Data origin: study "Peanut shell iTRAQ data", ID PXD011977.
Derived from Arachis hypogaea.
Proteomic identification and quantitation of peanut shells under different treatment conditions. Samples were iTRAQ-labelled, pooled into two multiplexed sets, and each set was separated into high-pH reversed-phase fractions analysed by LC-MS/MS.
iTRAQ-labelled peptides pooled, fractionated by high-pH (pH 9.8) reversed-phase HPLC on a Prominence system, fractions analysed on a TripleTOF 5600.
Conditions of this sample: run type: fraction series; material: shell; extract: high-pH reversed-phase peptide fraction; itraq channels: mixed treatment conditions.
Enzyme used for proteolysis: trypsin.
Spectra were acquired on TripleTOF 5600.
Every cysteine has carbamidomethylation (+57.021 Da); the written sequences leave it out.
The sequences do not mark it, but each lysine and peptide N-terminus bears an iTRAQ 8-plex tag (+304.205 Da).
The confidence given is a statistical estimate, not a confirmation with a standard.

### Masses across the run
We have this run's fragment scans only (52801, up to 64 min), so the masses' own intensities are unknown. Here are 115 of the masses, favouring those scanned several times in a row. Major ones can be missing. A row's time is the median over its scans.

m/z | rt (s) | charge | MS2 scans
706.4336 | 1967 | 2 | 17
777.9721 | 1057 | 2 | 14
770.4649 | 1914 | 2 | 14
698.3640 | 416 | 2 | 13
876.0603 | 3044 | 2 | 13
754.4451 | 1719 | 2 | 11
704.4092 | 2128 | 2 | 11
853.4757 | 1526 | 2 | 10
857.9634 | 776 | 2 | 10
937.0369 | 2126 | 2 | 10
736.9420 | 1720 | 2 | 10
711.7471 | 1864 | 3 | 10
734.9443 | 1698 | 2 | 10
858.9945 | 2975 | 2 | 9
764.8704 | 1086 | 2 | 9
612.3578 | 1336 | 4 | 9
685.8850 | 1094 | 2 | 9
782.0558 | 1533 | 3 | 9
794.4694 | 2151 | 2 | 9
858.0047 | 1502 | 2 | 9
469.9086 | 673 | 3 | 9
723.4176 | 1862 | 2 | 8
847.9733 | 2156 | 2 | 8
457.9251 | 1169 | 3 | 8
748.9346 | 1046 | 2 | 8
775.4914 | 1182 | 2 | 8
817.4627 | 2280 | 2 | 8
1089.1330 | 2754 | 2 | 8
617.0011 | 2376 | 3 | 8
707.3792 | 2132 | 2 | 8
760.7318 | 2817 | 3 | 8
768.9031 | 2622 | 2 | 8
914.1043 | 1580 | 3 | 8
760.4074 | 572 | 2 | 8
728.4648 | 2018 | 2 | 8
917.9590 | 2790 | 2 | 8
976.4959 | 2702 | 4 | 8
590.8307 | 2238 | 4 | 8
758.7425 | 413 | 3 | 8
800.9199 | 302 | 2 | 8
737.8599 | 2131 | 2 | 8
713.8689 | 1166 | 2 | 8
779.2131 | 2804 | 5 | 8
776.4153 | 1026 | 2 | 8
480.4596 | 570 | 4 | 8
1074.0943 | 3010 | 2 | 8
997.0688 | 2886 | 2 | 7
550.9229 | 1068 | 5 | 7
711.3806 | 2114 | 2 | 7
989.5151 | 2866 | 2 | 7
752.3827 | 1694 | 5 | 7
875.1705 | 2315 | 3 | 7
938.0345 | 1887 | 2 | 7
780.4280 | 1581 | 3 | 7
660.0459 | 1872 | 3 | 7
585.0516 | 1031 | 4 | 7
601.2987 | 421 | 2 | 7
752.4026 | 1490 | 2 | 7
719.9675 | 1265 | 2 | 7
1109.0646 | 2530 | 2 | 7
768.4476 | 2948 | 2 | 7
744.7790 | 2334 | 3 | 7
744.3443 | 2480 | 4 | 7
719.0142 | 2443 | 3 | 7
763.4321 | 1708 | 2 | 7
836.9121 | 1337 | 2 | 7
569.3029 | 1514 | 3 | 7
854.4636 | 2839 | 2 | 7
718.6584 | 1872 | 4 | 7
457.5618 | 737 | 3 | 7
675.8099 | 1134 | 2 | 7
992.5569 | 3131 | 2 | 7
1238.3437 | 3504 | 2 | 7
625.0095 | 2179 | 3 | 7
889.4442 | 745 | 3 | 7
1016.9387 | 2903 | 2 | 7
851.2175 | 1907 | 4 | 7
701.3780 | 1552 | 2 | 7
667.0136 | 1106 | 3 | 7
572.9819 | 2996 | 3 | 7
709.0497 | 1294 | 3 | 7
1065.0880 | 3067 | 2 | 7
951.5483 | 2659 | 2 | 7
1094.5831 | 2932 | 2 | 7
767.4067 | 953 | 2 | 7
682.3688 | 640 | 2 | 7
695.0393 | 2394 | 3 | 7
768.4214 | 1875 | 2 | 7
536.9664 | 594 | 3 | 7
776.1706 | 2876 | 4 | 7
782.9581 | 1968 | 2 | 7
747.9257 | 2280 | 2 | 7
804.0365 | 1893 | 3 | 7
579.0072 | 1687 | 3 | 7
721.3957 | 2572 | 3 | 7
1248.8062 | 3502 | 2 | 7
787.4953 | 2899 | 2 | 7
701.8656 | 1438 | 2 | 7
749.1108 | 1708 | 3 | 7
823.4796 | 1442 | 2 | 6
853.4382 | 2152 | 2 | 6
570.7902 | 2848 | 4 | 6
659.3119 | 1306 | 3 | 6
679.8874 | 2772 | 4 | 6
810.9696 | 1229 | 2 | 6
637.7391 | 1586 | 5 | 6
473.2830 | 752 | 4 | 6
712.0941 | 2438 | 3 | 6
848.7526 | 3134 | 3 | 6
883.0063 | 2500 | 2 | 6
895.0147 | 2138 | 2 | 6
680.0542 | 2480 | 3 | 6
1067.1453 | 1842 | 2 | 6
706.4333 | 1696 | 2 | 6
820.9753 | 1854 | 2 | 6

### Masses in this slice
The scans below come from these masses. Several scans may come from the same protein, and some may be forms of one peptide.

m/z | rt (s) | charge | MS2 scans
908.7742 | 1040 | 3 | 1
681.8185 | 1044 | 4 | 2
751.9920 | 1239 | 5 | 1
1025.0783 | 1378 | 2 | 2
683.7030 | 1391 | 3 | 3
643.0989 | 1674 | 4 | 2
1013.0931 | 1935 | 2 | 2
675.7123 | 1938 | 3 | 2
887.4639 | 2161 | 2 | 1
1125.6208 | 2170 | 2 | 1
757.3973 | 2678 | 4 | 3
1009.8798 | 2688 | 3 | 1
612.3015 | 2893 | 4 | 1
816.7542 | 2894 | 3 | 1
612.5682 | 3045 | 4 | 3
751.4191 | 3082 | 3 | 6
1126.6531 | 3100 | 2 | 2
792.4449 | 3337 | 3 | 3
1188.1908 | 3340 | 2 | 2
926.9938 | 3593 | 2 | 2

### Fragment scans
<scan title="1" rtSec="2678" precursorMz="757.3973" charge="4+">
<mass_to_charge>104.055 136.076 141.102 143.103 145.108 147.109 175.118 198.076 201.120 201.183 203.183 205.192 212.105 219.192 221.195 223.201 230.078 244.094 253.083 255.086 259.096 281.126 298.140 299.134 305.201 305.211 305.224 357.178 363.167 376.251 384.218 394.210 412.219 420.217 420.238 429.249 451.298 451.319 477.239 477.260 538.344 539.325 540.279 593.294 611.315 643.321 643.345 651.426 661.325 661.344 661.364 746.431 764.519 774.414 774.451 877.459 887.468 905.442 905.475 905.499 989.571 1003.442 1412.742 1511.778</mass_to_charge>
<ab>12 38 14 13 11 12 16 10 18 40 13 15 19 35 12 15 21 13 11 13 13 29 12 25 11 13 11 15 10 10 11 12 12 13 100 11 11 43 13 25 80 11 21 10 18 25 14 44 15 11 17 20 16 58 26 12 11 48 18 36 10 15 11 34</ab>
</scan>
Candidates, best first:
1. N(deam)GPSLMPGGSLQAYNNIQDILSK - 0.90
Protein: 6-phosphogluconate dehydrogenase, decarboxylating (Ahy_A04g020728, A0A445DIG0)
Peaks accounted for: y1 = 451.319 | y2 = 538.344 | y3 = 651.426 | y4 = 764.519 | b1 = 420.238 | b2 = 477.260 | b4 = 661.344 | b6 = 905.475 | b4-H2O = 643.345 | b6-H2O = 887.468 | internal PGGS = 299.134 | internal IQD = 357.178 | internal QAY = 363.167 | internal PGGSL = 412.219 | internal PGGSLQ = 540.279 | immonium M = 104.055 | immonium Y = 136.076 | whole tag = 305.211

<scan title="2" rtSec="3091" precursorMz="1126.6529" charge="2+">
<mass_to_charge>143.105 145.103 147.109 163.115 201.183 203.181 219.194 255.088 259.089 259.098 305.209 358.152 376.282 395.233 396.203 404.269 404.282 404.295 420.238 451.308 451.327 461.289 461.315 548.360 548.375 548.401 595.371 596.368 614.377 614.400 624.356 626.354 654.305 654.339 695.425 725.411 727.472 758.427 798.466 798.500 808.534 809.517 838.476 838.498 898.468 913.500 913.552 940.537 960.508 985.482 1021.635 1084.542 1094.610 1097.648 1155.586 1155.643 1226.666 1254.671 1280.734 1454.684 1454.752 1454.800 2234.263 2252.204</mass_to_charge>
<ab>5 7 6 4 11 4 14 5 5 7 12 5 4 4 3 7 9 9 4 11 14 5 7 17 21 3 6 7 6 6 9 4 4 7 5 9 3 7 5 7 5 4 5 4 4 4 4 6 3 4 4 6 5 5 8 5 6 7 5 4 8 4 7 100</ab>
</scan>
Candidates, best first:
1. VGYTITTDALDALYK - 0.99
Protein: a variant or close relative of Dihydrolipoamide acetyltransferase component of pyruvate dehydrogenase complex (DS421_19g671500, A0A6B9VDK1)
Peaks accounted for: y1 = 451.327 | y2 = 614.377 | y3 = 727.472 | y4 = 798.500 | y7 = 1097.648 | b1 = 404.282 | b3 = 624.356 | b4 = 725.411 | b5 = 838.498 | b8 = 1155.643 | b9 = 1226.666 | b11 = 1454.752 | a1 = 376.282 | a3 = 596.368

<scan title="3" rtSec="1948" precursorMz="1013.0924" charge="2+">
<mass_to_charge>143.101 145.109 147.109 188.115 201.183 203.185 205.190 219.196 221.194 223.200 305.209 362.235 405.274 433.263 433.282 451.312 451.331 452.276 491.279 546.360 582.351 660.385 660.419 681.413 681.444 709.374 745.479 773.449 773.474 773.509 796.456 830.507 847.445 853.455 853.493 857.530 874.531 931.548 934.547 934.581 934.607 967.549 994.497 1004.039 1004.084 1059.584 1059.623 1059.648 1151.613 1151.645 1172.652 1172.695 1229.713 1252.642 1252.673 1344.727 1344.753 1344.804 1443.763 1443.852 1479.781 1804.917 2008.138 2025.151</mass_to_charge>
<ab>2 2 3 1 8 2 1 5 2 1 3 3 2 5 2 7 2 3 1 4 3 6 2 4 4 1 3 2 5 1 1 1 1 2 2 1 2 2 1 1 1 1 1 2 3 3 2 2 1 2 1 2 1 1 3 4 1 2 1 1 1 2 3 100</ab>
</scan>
Candidates, best first:
1. GALNLTGQLGDVMK - 0.99
Protein: Lon protease homolog, mitochondrial (Ahy_B09g096340, A0A444XK44)
Peaks accounted for: y1 = 451.312 | y2 = 582.351 | y4 = 796.456 | y8 = 1151.645 | y9 = 1252.673 | b1 = 362.235 | b2 = 433.263 | b3 = 546.360 | b5 = 773.474 | b6 = 874.531 | b7 = 931.548 | b8 = 1059.623 | b9 = 1172.695 | b10 = 1229.713 | b11 = 1344.753 | a2 = 405.274 | precursor-H2O++ = 1004.084

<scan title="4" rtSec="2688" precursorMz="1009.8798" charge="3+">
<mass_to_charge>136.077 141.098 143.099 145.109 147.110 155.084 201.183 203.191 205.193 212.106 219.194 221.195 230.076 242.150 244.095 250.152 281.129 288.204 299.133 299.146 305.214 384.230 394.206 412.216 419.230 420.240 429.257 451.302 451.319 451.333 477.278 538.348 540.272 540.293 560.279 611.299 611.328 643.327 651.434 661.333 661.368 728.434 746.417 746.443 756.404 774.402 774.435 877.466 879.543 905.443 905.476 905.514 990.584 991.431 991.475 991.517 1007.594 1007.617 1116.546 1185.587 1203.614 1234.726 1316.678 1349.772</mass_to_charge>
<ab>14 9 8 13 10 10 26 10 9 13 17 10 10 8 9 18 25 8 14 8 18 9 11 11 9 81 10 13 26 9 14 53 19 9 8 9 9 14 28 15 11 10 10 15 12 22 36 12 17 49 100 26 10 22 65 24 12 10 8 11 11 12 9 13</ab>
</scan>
Candidates, best first:
1. N(deam)GPSLMPGGSLQAYNNIQDILSK as its M+1 isotope - 0.90
Protein: 6-phosphogluconate dehydrogenase, decarboxylating (Ahy_A04g020728, A0A445DIG0)
Peaks accounted for: y1 = 451.319 | y2 = 538.348 | y3 = 651.434 | y5 = 879.543 | y6 = 1007.594 | y8 = 1234.726 | b1 = 420.240 | b4 = 661.333 | b5 = 774.435 | b6 = 905.476 | b9 = 1116.546 | b10 = 1203.614 | b11 = 1316.678 | y6-NH3 = 990.584 | b4-H2O = 643.327 | b10-H2O = 1185.587 | internal PGGS = 299.133 | internal PGGSL = 412.216 | immonium Y = 136.077 | whole tag = 305.214

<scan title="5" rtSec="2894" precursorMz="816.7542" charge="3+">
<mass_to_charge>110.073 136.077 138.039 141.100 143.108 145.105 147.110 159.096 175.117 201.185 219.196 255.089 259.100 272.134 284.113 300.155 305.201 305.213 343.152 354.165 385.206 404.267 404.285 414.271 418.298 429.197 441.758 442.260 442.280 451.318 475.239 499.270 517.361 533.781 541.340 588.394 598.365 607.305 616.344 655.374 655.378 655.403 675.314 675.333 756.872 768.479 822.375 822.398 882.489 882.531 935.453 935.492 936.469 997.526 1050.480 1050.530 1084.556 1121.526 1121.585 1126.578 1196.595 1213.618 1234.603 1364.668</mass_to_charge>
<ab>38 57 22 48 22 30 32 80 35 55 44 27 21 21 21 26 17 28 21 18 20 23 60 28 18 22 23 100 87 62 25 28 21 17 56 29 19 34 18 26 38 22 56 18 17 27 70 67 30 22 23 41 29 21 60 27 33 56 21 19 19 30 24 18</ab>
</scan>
Candidates, best first:
1. HVGGLNN(deam)SELADIFAEWNR as its M+1 isotope - 0.85
2. HVGGLN(deam)NSELADIFAEWNR as its M+1 isotope - 0.05
Protein: 6-phosphogluconate dehydrogenase, decarboxylating (Ahy_A04g020728, A0A445DIG0)
Fragments explained for the leading candidate: y1 = 175.117 | y3 = 475.239 | y5 = 675.314 | y6 = 822.398 | y7 = 935.453 | y8 = 1050.480 | y9 = 1121.526 | y10 = 1234.603 | b1 = 442.260 | b2 = 541.340 | b3 = 598.365 | b4 = 655.378 | b5 = 768.479 | b6 = 882.489 | b6++ = 441.758 | b7 = 997.526 | b7++ = 499.270 | b8 = 1084.556 | b9 = 1213.618 | b9++ = 607.305 | b12++ = 756.872 | y2-NH3 = 272.134 | b8-H2O++ = 533.781 | b9-NH3 = 1196.595 | a1 = 414.271 | internal LAD = 300.155 | internal ELAD = 429.197 | immonium H = 110.073 | whole tag = 305.213

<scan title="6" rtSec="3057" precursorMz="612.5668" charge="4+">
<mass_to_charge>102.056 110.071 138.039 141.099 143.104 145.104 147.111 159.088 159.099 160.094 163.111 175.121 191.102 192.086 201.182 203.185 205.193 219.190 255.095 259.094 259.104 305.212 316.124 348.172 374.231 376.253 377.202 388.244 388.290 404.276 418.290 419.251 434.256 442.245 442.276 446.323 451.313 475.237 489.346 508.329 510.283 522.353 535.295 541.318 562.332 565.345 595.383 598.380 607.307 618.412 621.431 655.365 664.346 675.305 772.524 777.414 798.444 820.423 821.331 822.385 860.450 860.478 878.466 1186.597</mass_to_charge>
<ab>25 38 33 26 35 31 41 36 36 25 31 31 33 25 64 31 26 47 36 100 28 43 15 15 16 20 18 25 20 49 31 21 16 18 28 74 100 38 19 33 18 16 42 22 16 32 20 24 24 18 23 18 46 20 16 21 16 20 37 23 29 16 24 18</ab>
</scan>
Candidates, best first:
1. HVGGLN(deam)NSELADIFAEWNR - 0.20
2. HVGGLNN(deam)SELADIFAEWNR - 0.05
Too few site-determining ions to place the modification firmly.
Protein: 6-phosphogluconate dehydrogenase, decarboxylating (Ahy_A04g020728, A0A445DIG0), if the peptide is right
Fragments explained for the leading candidate: y1 = 175.121 | y3 = 475.237 | y6 = 822.385 | b1 = 442.276 | b6++ = 442.245 | b9++ = 607.307 | immonium E = 102.056 | immonium H = 110.071 | whole tag = 305.212

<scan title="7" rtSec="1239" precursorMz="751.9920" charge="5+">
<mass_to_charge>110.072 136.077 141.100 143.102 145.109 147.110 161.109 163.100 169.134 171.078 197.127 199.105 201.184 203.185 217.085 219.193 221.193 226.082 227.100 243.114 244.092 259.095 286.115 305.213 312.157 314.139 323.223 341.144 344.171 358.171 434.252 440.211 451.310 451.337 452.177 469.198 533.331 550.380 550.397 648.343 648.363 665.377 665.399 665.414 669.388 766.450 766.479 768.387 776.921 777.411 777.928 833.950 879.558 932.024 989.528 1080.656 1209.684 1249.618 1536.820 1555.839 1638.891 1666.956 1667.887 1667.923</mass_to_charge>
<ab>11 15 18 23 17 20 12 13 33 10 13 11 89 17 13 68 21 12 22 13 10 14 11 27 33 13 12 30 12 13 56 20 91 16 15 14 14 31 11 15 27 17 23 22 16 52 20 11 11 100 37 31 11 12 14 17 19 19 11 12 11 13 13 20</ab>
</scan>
Candidates, best first:
1. EVDKEQTDLPVDQSESPENQLTDVK - 0.99
Protein: Lon protease homolog, mitochondrial (Ahy_B09g096340, A0A444XK44)
Peaks accounted for: y1 = 451.310 | y2 = 550.380 | y3 = 665.414 | y4 = 766.450 | y5 = 879.558 | b1 = 434.252 | b2 = 533.331 | b3 = 648.343 | b4 = 1080.656 | b5 = 1209.684 | b6++ = 669.388 | b8++ = 777.411 | b9++ = 833.950 | b11++ = 932.024 | b12++ = 989.528 | y9-H2O++ = 665.377 | b8-NH3 = 1536.820 | internal PEN = 341.144 | internal PVDQ = 440.211 | internal PENQ = 469.198 | whole tag = 305.213

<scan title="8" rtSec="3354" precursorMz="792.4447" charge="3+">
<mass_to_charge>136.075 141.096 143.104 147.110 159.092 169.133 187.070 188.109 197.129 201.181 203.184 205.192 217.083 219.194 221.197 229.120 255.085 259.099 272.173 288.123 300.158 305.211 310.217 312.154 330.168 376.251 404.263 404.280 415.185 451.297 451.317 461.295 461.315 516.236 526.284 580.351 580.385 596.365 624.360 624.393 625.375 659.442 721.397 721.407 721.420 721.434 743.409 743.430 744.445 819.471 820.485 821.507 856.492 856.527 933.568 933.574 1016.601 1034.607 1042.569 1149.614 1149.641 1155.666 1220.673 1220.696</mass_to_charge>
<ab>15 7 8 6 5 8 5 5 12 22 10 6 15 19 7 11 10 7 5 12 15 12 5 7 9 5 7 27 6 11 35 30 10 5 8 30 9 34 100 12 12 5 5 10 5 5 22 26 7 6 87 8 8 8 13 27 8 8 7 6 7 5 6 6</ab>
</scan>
Candidates, best first:
1. VGYPVITDALDALYEK - 0.99
Protein: Dihydrolipoamide acetyltransferase component of pyruvate dehydrogenase complex (DS421_19g671500, A0A6B9VDK1)
Peaks accounted for: y1 = 451.317 | y2 = 580.351 | y3 = 743.430 | y4 = 856.492 | y6 = 1042.569 | y7 = 1155.666 | b1 = 404.280 | b2 = 461.295 | b3 = 624.360 | b4 = 721.420 | b5 = 820.485 | b6 = 933.574 | b7 = 1034.607 | b8 = 1149.641 | b9 = 1220.673 | b7-H2O = 1016.601 | a3 = 596.365 | internal PV-CO = 169.133 | internal DA = 187.070 | internal PV = 197.129 | internal TD = 217.083 | internal PVITD = 526.284 | immonium Y = 136.075 | whole tag = 305.211

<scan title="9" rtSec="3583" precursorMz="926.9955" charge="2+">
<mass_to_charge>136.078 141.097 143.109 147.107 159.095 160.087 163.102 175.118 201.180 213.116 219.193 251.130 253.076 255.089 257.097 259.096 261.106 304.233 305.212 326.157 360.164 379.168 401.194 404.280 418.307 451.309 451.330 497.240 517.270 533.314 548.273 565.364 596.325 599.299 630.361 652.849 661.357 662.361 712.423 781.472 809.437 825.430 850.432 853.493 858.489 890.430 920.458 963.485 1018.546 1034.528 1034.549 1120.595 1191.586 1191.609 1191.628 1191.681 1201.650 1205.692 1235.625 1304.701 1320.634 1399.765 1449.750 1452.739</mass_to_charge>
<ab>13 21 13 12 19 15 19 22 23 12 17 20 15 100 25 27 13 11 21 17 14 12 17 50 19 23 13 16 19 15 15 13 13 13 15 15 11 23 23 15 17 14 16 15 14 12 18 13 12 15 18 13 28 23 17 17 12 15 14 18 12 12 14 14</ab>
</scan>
Candidates, best first:
1. VEEFAETLIGGLDR - 0.99
Protein: PsbP C-terminal domain-containing protein (Ahy_A08g037788, A0A445BRS7)
Peaks accounted for: y1 = 175.118 | y5 = 517.270 | y6 = 630.361 | y11 = 1191.628 | y11++ = 596.325 | y13 = 1449.750 | b1 = 404.280 | b2 = 533.314 | b3 = 662.361 | b4 = 809.437 | whole tag = 305.212

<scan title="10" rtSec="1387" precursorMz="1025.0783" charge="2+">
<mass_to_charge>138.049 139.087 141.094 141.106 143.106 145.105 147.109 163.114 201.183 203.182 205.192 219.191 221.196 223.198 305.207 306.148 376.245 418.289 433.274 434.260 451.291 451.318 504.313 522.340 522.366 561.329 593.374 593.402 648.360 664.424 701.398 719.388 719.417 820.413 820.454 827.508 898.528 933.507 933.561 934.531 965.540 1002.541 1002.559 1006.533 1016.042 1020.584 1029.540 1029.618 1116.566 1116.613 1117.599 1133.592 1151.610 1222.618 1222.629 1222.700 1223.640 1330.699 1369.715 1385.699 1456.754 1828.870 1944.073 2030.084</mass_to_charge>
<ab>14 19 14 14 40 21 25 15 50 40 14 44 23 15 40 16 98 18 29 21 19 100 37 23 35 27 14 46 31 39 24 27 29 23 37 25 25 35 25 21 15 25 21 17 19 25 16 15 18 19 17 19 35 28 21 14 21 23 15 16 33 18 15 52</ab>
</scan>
Candidates, best first:
1. AGAGSATLSMAYAAAK - 0.99
Protein: Malate dehydrogenase (Ahy_A03g011766, A0A445DRP9)
Peaks accounted for: y1 = 451.318 | y3 = 593.402 | y4 = 664.424 | y5 = 827.508 | y6 = 898.528 | y8 = 1116.613 | y11++ = 701.398 | b1 = 376.245 | b2 = 433.274 | b3 = 504.313 | b4 = 561.329 | b5 = 648.360 | b6 = 719.388 | b7 = 820.454 | b10 = 1151.610 | b11 = 1222.629 | b12 = 1385.699 | b13 = 1456.754 | b9-H2O = 1002.559 | b10-H2O = 1133.592 | precursor-H2O++ = 1016.042 | b11 M+1 = 1223.640

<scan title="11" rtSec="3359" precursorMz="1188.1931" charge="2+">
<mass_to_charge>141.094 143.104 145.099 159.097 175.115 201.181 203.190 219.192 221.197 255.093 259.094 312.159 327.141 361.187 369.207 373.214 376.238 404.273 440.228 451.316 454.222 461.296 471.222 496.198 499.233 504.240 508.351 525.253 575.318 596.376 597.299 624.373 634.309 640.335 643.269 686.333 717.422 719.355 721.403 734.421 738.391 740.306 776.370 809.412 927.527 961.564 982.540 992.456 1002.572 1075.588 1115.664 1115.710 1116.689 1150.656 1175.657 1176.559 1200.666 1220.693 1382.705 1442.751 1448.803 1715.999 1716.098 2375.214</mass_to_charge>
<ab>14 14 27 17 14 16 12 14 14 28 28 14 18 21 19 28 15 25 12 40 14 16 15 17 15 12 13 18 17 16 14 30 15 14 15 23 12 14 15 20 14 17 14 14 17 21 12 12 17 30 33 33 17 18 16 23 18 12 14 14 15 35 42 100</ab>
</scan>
The same neutral mass as scan 8, in a different charge state and at about the same time. Shared peaks include that scan's b2, b3, b9 and y1.
Candidates, best first:
1. VGYPVITDALDALYEK - 0.90
Protein: Dihydrolipoamide acetyltransferase component of pyruvate dehydrogenase complex (DS421_19g671500, A0A6B9VDK1)
Peaks accounted for: y1 = 451.316 | y10 = 1442.751 | b2 = 461.296 | b3 = 624.373 | b9 = 1220.693 | b11 = 1448.803 | a3 = 596.376

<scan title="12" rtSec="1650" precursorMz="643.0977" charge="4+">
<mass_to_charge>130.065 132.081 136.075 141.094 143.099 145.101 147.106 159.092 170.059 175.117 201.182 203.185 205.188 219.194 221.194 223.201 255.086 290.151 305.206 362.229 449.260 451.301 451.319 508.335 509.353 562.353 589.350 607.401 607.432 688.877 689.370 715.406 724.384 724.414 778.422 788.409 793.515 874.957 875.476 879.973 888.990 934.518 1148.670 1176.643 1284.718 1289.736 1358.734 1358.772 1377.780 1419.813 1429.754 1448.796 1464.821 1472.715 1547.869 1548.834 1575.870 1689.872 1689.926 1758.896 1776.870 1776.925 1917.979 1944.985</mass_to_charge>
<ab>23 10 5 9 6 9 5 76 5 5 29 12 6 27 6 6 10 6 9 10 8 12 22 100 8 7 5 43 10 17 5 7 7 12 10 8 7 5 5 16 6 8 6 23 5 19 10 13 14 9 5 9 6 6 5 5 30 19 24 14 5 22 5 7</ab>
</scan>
Candidates, best first:
1. GSITDRIEISAQNSWVGK - 0.99
Protein: Triosephosphate isomerase (Ahy_B06g082725, A0A444YP41)
Peaks accounted for: y1 = 451.319 | y2 = 508.335 | y3 = 607.401 | b1 = 362.229 | b2 = 449.260 | b3 = 562.353 | b5 = 778.422 | b6 = 934.518 | b8 = 1176.643 | b9 = 1289.736 | b10++ = 688.877 | b11++ = 724.414 | b12 = 1575.870 | b13 = 1689.926 | b14 = 1776.925 | b14++ = 888.990 | b10-H2O = 1358.772 | b11-H2O++ = 715.406 | b14-H2O = 1758.896 | b14-H2O++ = 879.973 | b15-H2O = 1944.985 | a12 = 1547.869 | immonium W = 159.092

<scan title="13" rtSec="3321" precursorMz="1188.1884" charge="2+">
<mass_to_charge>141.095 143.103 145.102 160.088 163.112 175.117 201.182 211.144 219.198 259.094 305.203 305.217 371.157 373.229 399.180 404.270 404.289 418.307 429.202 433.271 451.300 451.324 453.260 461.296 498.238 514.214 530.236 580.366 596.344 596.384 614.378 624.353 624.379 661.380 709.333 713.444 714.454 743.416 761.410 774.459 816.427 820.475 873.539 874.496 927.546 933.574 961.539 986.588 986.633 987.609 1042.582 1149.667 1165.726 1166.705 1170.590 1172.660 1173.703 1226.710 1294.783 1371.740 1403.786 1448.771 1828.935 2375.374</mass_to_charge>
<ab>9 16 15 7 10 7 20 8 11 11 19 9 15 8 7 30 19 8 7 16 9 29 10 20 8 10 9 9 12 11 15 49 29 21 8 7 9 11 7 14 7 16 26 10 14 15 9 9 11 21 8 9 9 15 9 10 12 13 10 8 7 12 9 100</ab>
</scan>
Same precursor as scan 11. Recurring here: scan 11's b2, b3, b11 and y1.
Candidates, best first:
1. VGYPVITDALDALYEK - 0.99
Protein: Dihydrolipoamide acetyltransferase component of pyruvate dehydrogenase complex (DS421_19g671500, A0A6B9VDK1)
Peaks accounted for: y1 = 451.324 | y2 = 580.366 | y3 = 743.416 | y5 = 927.546 | y6 = 1042.582 | y8 = 1226.710 | b1 = 404.289 | b2 = 461.296 | b3 = 624.379 | b5 = 820.475 | b6 = 933.574 | b8 = 1149.667 | b11 = 1448.771 | a3 = 596.384 | whole tag = 305.217

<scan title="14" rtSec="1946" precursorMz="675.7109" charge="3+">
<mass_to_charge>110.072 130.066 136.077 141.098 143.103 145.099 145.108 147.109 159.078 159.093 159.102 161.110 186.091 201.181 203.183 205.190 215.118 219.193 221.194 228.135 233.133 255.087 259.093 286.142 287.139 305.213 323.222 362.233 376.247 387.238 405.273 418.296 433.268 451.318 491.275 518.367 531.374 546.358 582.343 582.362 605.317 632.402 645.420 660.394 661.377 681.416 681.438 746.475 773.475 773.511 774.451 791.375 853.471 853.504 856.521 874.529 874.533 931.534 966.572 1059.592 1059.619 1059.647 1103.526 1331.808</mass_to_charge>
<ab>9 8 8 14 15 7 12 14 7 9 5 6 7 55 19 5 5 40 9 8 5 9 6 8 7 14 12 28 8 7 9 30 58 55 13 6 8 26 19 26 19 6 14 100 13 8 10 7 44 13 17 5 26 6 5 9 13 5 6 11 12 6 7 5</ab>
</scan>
The same neutral mass as scan 3, in a different charge state and at about the same time. Shared peaks include scan 3's b2, b3, b5, b6, b7, b8, y1 and y2.
Candidates, best first:
1. GALNLTGQLGDVMK - 0.99
Protein: Lon protease homolog, mitochondrial (Ahy_B09g096340, A0A444XK44)
Peaks accounted for: y1 = 451.318 | y2 = 582.362 | y3 = 681.416 | y5 = 853.471 | y6 = 966.572 | b1 = 362.233 | b2 = 433.268 | b3 = 546.358 | b4 = 660.394 | b5 = 773.475 | b6 = 874.529 | b7 = 931.534 | b8 = 1059.619 | b6-H2O = 856.521 | a2 = 405.273 | a3 = 518.367 | a4 = 632.402 | internal TG = 159.078 | internal LN = 228.135 | whole tag = 305.213

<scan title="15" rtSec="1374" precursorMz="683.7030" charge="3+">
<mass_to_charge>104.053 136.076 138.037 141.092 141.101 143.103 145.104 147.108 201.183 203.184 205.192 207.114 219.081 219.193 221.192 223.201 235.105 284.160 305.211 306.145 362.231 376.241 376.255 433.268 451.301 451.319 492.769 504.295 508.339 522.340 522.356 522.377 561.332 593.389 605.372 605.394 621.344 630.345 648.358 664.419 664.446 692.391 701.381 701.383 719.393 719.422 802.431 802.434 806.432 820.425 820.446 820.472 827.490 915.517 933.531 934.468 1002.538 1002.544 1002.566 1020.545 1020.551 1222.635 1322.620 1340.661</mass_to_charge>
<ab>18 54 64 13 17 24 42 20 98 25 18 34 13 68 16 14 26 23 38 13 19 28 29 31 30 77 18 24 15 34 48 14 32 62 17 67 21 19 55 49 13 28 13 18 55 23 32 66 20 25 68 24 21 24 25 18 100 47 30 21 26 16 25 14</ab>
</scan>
Same neutral mass as scan 10, in a different charge state and at about the same time. Shared peaks include scan 10's b6, b7, b11, y1, y3, y4, y5 and y11++.
Candidates, best first:
1. AGAGSATLSMAYAAAK - 0.99
Protein: Malate dehydrogenase (Ahy_A03g011766, A0A445DRP9)
Peaks accounted for: y1 = 451.319 | y2 = 522.356 | y3 = 593.389 | y4 = 664.419 | y5 = 827.490 | y11++ = 701.383 | b1 = 376.255 | b2 = 433.268 | b4 = 561.332 | b5 = 648.358 | b6 = 719.393 | b7 = 820.446 | b8 = 933.531 | b9 = 1020.551 | b11 = 1222.635 | y11-H2O++ = 692.391 | b5-H2O = 630.345 | b7-H2O = 802.434 | b8-H2O = 915.517 | b9-H2O = 1002.544 | internal AY-CO = 207.114 | internal AY = 235.105 | internal AYA = 306.145 | immonium M = 104.053 | immonium Y = 136.076 | whole tag = 305.211

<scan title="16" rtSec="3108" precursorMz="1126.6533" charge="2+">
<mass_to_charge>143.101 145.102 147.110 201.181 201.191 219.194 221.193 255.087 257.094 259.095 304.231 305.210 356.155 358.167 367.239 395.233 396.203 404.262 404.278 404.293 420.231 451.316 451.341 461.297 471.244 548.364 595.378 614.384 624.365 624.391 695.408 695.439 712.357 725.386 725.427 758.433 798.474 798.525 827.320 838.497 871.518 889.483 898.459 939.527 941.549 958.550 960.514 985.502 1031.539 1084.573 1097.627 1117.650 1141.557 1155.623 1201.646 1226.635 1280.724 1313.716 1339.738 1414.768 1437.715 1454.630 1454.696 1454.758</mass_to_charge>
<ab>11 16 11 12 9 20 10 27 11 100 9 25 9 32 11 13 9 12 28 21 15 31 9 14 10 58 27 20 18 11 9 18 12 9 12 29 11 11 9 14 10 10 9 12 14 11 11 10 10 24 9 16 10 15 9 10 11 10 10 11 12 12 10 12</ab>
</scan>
The same precursor as scan 2 and at about the same time. The peaks in common include that scan's b1, b3, b4, b5, b8, b11, y1 and y2.
Candidates, best first:
1. VGYTITTDALDALYK - 0.99
Protein: a variant or close relative of Dihydrolipoamide acetyltransferase component of pyruvate dehydrogenase complex (DS421_19g671500, A0A6B9VDK1)
Peaks accounted for: y1 = 451.316 | y2 = 614.384 | y9 = 1313.716 | y10 = 1414.768 | b1 = 404.278 | b2 = 461.297 | b3 = 624.365 | b4 = 725.427 | b5 = 838.497 | b6 = 939.527 | b8 = 1155.623 | b9 = 1226.635 | b10 = 1339.738 | b11 = 1454.758 | precursor-H2O++ = 1117.650 | whole tag = 305.210

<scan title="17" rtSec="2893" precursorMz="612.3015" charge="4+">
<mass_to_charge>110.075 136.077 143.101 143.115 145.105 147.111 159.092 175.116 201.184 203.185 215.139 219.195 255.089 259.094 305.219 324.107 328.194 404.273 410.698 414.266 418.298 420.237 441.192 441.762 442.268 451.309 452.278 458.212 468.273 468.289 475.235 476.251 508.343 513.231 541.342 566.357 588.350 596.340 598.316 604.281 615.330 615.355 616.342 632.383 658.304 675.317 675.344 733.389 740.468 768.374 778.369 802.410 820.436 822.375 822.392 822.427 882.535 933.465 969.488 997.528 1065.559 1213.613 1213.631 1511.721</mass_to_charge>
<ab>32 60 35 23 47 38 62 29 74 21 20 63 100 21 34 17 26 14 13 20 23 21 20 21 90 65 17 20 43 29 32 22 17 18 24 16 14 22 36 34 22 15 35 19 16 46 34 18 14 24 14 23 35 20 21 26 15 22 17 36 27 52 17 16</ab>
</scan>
Candidates, best first:
1. HVGGLNNSELADIFAEWNR - 0.99
Protein: 6-phosphogluconate dehydrogenase, decarboxylating (Ahy_A04g020728, A0A445DIG0)
Peaks accounted for: y1 = 175.116 | y3 = 475.235 | y4 = 604.281 | y5 = 675.317 | y6 = 822.392 | b1 = 442.268 | b2 = 541.342 | b4++ = 328.194 | b6++ = 441.762 | y3-NH3 = 458.212 | y5-NH3 = 658.304 | b8-H2O = 1065.559 | b9-NH3++ = 598.316 | immonium W = 159.092

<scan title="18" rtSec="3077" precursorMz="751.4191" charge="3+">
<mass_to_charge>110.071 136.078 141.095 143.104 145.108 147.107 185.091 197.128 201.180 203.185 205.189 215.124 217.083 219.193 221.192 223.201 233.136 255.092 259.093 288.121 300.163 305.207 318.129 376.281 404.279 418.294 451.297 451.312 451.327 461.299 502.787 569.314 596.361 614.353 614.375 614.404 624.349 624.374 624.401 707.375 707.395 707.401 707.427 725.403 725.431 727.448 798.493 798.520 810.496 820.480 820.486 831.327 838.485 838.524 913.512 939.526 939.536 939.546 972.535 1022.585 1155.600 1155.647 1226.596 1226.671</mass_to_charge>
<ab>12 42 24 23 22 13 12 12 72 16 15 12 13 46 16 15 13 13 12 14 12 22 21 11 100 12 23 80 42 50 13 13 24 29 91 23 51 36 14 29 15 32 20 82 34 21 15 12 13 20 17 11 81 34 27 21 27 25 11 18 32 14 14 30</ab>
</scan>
Same neutral mass as scan 2, at another charge and at about the same time. Recurring here: that scan's b1, b4, b5, b9, y2 and y4.
Candidates, best first:
1. VGYTITTDALDALYK - 0.99
Protein: a variant or close relative of Dihydrolipoamide acetyltransferase component of pyruvate dehydrogenase complex (DS421_19g671500, A0A6B9VDK1)
Peaks accounted for: y1 = 451.312 | y2 = 614.375 | y3 = 727.448 | y4 = 798.493 | y5 = 913.512 | b1 = 404.279 | b2 = 461.299 | b3 = 624.374 | b4 = 725.403 | b5 = 838.485 | b6 = 939.546 | b8 = 1155.600 | b9 = 1226.671 | b4-H2O = 707.401 | b5-H2O = 820.486 | b7-H2O = 1022.585 | a1 = 376.281 | a3 = 596.361 | a5 = 810.496 | internal TTD = 318.129 | immonium Y = 136.078 | whole tag = 305.207

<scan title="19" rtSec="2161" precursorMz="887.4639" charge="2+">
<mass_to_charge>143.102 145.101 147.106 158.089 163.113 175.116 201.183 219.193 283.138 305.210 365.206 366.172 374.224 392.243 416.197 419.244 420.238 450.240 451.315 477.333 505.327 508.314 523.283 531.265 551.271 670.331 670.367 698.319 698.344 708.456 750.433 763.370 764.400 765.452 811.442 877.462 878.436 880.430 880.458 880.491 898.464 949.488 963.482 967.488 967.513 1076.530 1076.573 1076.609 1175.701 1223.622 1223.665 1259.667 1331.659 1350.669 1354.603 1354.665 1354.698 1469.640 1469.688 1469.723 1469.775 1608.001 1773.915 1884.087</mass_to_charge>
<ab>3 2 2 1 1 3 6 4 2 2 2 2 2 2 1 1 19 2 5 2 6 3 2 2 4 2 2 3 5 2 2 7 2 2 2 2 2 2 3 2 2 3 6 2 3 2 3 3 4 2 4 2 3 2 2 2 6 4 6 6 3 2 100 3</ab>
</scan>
Candidates, best first:
1. DMFISIPSEQFR - 0.99
Protein: Nucleotidyltransferase (Ahy_B09g099898, A0A444XV17)
Peaks accounted for: y1 = 175.116 | y3 = 450.240 | y6 = 763.370 | y8 = 963.482 | y9 = 1076.573 | y10 = 1223.622 | y11 = 1354.698 | b1 = 420.238 | b2 = 551.271 | b3 = 698.344 | b4 = 811.442 | b5 = 898.464 | y1-NH3 = 158.089 | b5-H2O = 880.458 | a1 = 392.243 | a2 = 523.283 | precursor-H2O++ = 878.436 | precursor = 1773.915 | whole tag = 305.210

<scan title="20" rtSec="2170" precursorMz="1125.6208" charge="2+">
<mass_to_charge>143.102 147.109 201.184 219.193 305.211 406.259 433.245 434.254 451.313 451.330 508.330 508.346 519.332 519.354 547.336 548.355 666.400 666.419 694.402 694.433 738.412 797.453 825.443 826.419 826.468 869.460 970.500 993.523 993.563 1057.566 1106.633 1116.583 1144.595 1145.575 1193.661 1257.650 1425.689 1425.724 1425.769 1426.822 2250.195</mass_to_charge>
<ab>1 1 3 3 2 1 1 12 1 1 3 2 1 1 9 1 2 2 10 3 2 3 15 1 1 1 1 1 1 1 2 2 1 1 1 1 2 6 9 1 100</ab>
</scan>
Candidates, best first:
1. EIFMPALSSTMTEGK - 0.99
Protein: Dihydrolipoamide acetyltransferase component of pyruvate dehydrogenase complex (DS421_19g671500, A0A6B9VDK1)
Peaks accounted for: y1 = 451.313 | y2 = 508.346 | y4 = 738.412 | y5 = 869.460 | y6 = 970.500 | y7 = 1057.566 | y8 = 1144.595 | y9 = 1257.650 | y11 = 1425.769 | b1 = 434.254 | b2 = 547.336 | b3 = 694.402 | b4 = 825.443 | b6 = 993.523 | b7 = 1106.633 | b8 = 1193.661 | a1 = 406.259 | a2 = 519.354 | a3 = 666.419 | a4 = 797.453 | precursor-H2O++ = 1116.583 | precursor = 2250.195 | whole tag = 305.211

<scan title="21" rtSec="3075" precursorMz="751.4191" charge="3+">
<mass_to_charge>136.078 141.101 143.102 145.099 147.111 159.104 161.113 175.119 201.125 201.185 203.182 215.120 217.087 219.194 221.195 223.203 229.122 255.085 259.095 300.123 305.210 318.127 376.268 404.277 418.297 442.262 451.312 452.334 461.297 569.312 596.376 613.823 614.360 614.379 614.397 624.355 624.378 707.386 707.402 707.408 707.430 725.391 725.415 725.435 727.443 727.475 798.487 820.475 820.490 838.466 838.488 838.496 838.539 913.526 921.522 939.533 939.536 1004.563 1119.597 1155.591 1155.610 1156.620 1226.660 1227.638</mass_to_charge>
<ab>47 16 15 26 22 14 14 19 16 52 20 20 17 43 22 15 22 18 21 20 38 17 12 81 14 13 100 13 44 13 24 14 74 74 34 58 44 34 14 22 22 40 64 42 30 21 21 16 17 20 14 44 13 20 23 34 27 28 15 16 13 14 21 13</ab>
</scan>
Same precursor as scan 18 and at about the same time. The peaks in common include that scan's b5, b6, b8, b9, y1, y2, y4 and y5.
Candidates, best first:
1. VGYTITTDALDALYK - 0.99
Protein: a variant or close relative of Dihydrolipoamide acetyltransferase component of pyruvate dehydrogenase complex (DS421_19g671500, A0A6B9VDK1)
Peaks accounted for: y1 = 451.312 | y2 = 614.379 | y3 = 727.475 | y4 = 798.487 | y5 = 913.526 | b1 = 404.277 | b2 = 461.297 | b3 = 624.355 | b4 = 725.415 | b5 = 838.496 | b6 = 939.536 | b8 = 1155.610 | b9 = 1226.660 | b4-H2O = 707.402 | b5-H2O = 820.490 | b6-H2O = 921.522 | a3 = 596.376 | internal TTD = 318.127 | immonium Y = 136.078 | whole tag = 305.210 | b8 M+1 = 1156.620

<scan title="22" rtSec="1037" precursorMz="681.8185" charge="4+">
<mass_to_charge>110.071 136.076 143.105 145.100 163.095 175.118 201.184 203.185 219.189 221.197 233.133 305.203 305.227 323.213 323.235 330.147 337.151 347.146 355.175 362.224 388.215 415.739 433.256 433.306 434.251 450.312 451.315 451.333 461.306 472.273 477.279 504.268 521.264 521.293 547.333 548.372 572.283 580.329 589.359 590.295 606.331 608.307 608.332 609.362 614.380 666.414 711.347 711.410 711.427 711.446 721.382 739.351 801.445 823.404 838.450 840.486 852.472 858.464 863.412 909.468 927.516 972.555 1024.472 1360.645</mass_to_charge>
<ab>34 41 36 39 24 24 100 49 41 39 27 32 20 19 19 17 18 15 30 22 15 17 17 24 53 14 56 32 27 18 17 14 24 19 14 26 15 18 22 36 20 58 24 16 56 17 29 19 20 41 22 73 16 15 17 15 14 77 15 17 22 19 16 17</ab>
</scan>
Candidates, best first:
1. ESSMVADSSNPEQMSEPYK - 0.99
Protein: Lon protease homolog, mitochondrial (Ahy_B09g096340, A0A444XK44)
Peaks accounted for: y1 = 451.315 | y2 = 614.380 | y3 = 711.427 | y4 = 840.486 | y5 = 927.516 | b1 = 434.251 | b2 = 521.293 | b3 = 608.307 | b4 = 739.351 | b6 = 909.468 | b7 = 1024.472 | y1-H2O = 433.306 | y6-NH3++ = 521.264 | b3-H2O = 590.295 | a3 = 580.329 | immonium Y = 136.076

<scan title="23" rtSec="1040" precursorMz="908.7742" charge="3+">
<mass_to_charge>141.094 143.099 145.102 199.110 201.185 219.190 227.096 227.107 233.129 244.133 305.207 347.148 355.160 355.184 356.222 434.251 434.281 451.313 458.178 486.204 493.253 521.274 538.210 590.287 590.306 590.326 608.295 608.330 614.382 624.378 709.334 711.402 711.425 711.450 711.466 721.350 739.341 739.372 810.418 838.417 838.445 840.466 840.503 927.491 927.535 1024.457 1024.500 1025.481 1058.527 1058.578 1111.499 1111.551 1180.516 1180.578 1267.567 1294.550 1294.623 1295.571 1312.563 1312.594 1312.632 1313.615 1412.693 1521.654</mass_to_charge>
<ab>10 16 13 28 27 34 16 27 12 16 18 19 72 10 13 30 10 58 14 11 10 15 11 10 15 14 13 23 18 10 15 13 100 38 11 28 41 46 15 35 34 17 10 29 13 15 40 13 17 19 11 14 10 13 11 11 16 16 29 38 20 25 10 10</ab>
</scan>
The same neutral mass as scan 22, in a different charge state and at about the same time. Shared peaks include that scan's b1, y1, y2 and y3.
Candidates, best first:
1. ESSMVADSSNPEQMSEPYK - 0.99
Protein: Lon protease homolog, mitochondrial (Ahy_B09g096340, A0A444XK44)
Peaks accounted for: y1 = 451.313 | y2 = 614.382 | y3 = 711.425 | y3++ = 356.222 | y4 = 840.466 | y5 = 927.491 | y6 = 1058.527 | y9 = 1412.693 | b1 = 434.251 | b3 = 608.330 | b4 = 739.372 | b5 = 838.417 | b7 = 1024.500 | b8 = 1111.499 | b10 = 1312.594 | y1-NH3 = 434.281 | y6-NH3++ = 521.274 | b3-H2O = 590.306 | b4-H2O = 721.350 | b9-H2O = 1180.516 | b10-NH3 = 1295.571 | b12-NH3 = 1521.654 | internal PEQ = 355.160

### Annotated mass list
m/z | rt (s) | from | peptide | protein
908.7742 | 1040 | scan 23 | ESSMVADSSNPEQMSEPYK | Lon protease homolog, mitochondrial (A0A444XK44)
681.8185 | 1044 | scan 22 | ESSMVADSSNPEQMSEPYK | Lon protease homolog, mitochondrial (A0A444XK44)
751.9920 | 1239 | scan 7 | EVDKEQTDLPVDQSESPENQLTDVK | Lon protease homolog, mitochondrial (A0A444XK44)
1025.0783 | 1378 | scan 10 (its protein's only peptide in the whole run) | AGAGSATLSMAYAAAK | Malate dehydrogenase (A0A445DRP9) (rests on one peptide)
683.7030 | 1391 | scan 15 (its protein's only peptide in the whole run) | AGAGSATLSMAYAAAK | Malate dehydrogenase (A0A445DRP9) (rests on one peptide)
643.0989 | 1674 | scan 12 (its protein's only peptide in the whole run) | GSITDRIEISAQNSWVGK | Triosephosphate isomerase (A0A444YP41) (rests on one peptide)
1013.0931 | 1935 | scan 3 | GALNLTGQLGDVMK | Lon protease homolog, mitochondrial (A0A444XK44)
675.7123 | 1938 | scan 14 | GALNLTGQLGDVMK | Lon protease homolog, mitochondrial (A0A444XK44)
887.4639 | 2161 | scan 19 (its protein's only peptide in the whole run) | DMFISIPSEQFR | Nucleotidyltransferase (A0A444XV17) (rests on one peptide)
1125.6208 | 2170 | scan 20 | EIFMPALSSTMTEGK | Dihydrolipoamide acetyltransferase component of pyruvate dehydrogenase complex (A0A6B9VDK1)
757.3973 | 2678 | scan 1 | N(deam)GPSLMPGGSLQAYNNIQDILSK | 6-phosphogluconate dehydrogenase, decarboxylating (A0A445DIG0)
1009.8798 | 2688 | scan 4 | N(deam)GPSLMPGGSLQAYNNIQDILSK as its M+1 isotope | 6-phosphogluconate dehydrogenase, decarboxylating (A0A445DIG0)
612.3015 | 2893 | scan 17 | HVGGLNNSELADIFAEWNR | 6-phosphogluconate dehydrogenase, decarboxylating (A0A445DIG0)
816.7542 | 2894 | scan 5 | HVGGLNN(deam)SELADIFAEWNR as its M+1 isotope | 6-phosphogluconate dehydrogenase, decarboxylating (A0A445DIG0)
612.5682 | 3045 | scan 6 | HVGGLN(deam)NSELADIFAEWNR (only a guess) | 6-phosphogluconate dehydrogenase, decarboxylating (A0A445DIG0), if the peptide is right
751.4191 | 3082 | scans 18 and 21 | VGYTITTDALDALYK | a variant or close relative of Dihydrolipoamide acetyltransferase component of pyruvate dehydrogenase complex (A0A6B9VDK1)
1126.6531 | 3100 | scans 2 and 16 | VGYTITTDALDALYK | a variant or close relative of Dihydrolipoamide acetyltransferase component of pyruvate dehydrogenase complex (A0A6B9VDK1)
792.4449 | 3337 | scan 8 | VGYPVITDALDALYEK | Dihydrolipoamide acetyltransferase component of pyruvate dehydrogenase complex (A0A6B9VDK1)
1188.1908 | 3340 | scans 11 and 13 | VGYPVITDALDALYEK | Dihydrolipoamide acetyltransferase component of pyruvate dehydrogenase complex (A0A6B9VDK1)
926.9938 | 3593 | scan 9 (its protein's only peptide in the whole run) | VEEFAETLIGGLDR | PsbP C-terminal domain-containing protein (A0A445BRS7) (rests on one peptide)

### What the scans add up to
- Scans 1, 4, 5 and 17: 2 peptides of 6-phosphogluconate dehydrogenase, decarboxylating (Ahy_A04g020728, A0A445DIG0). These scans cover residues 143-165 and 212-230 of its 497 residues. Scan 6 may belong here too.
- Scans 2, 8, 11, 13, 16, 18, 20 and 21: 3 peptides of Dihydrolipoamide acetyltransferase component of pyruvate dehydrogenase complex (DS421_19g671500, A0A6B9VDK1) or of its close relatives.
- Scans 3, 7, 14, 22 and 23: 3 peptides of Lon protease homolog, mitochondrial (Ahy_B09g096340, A0A444XK44). These scans cover residues 715-758 and 832-845 of its 995 residues.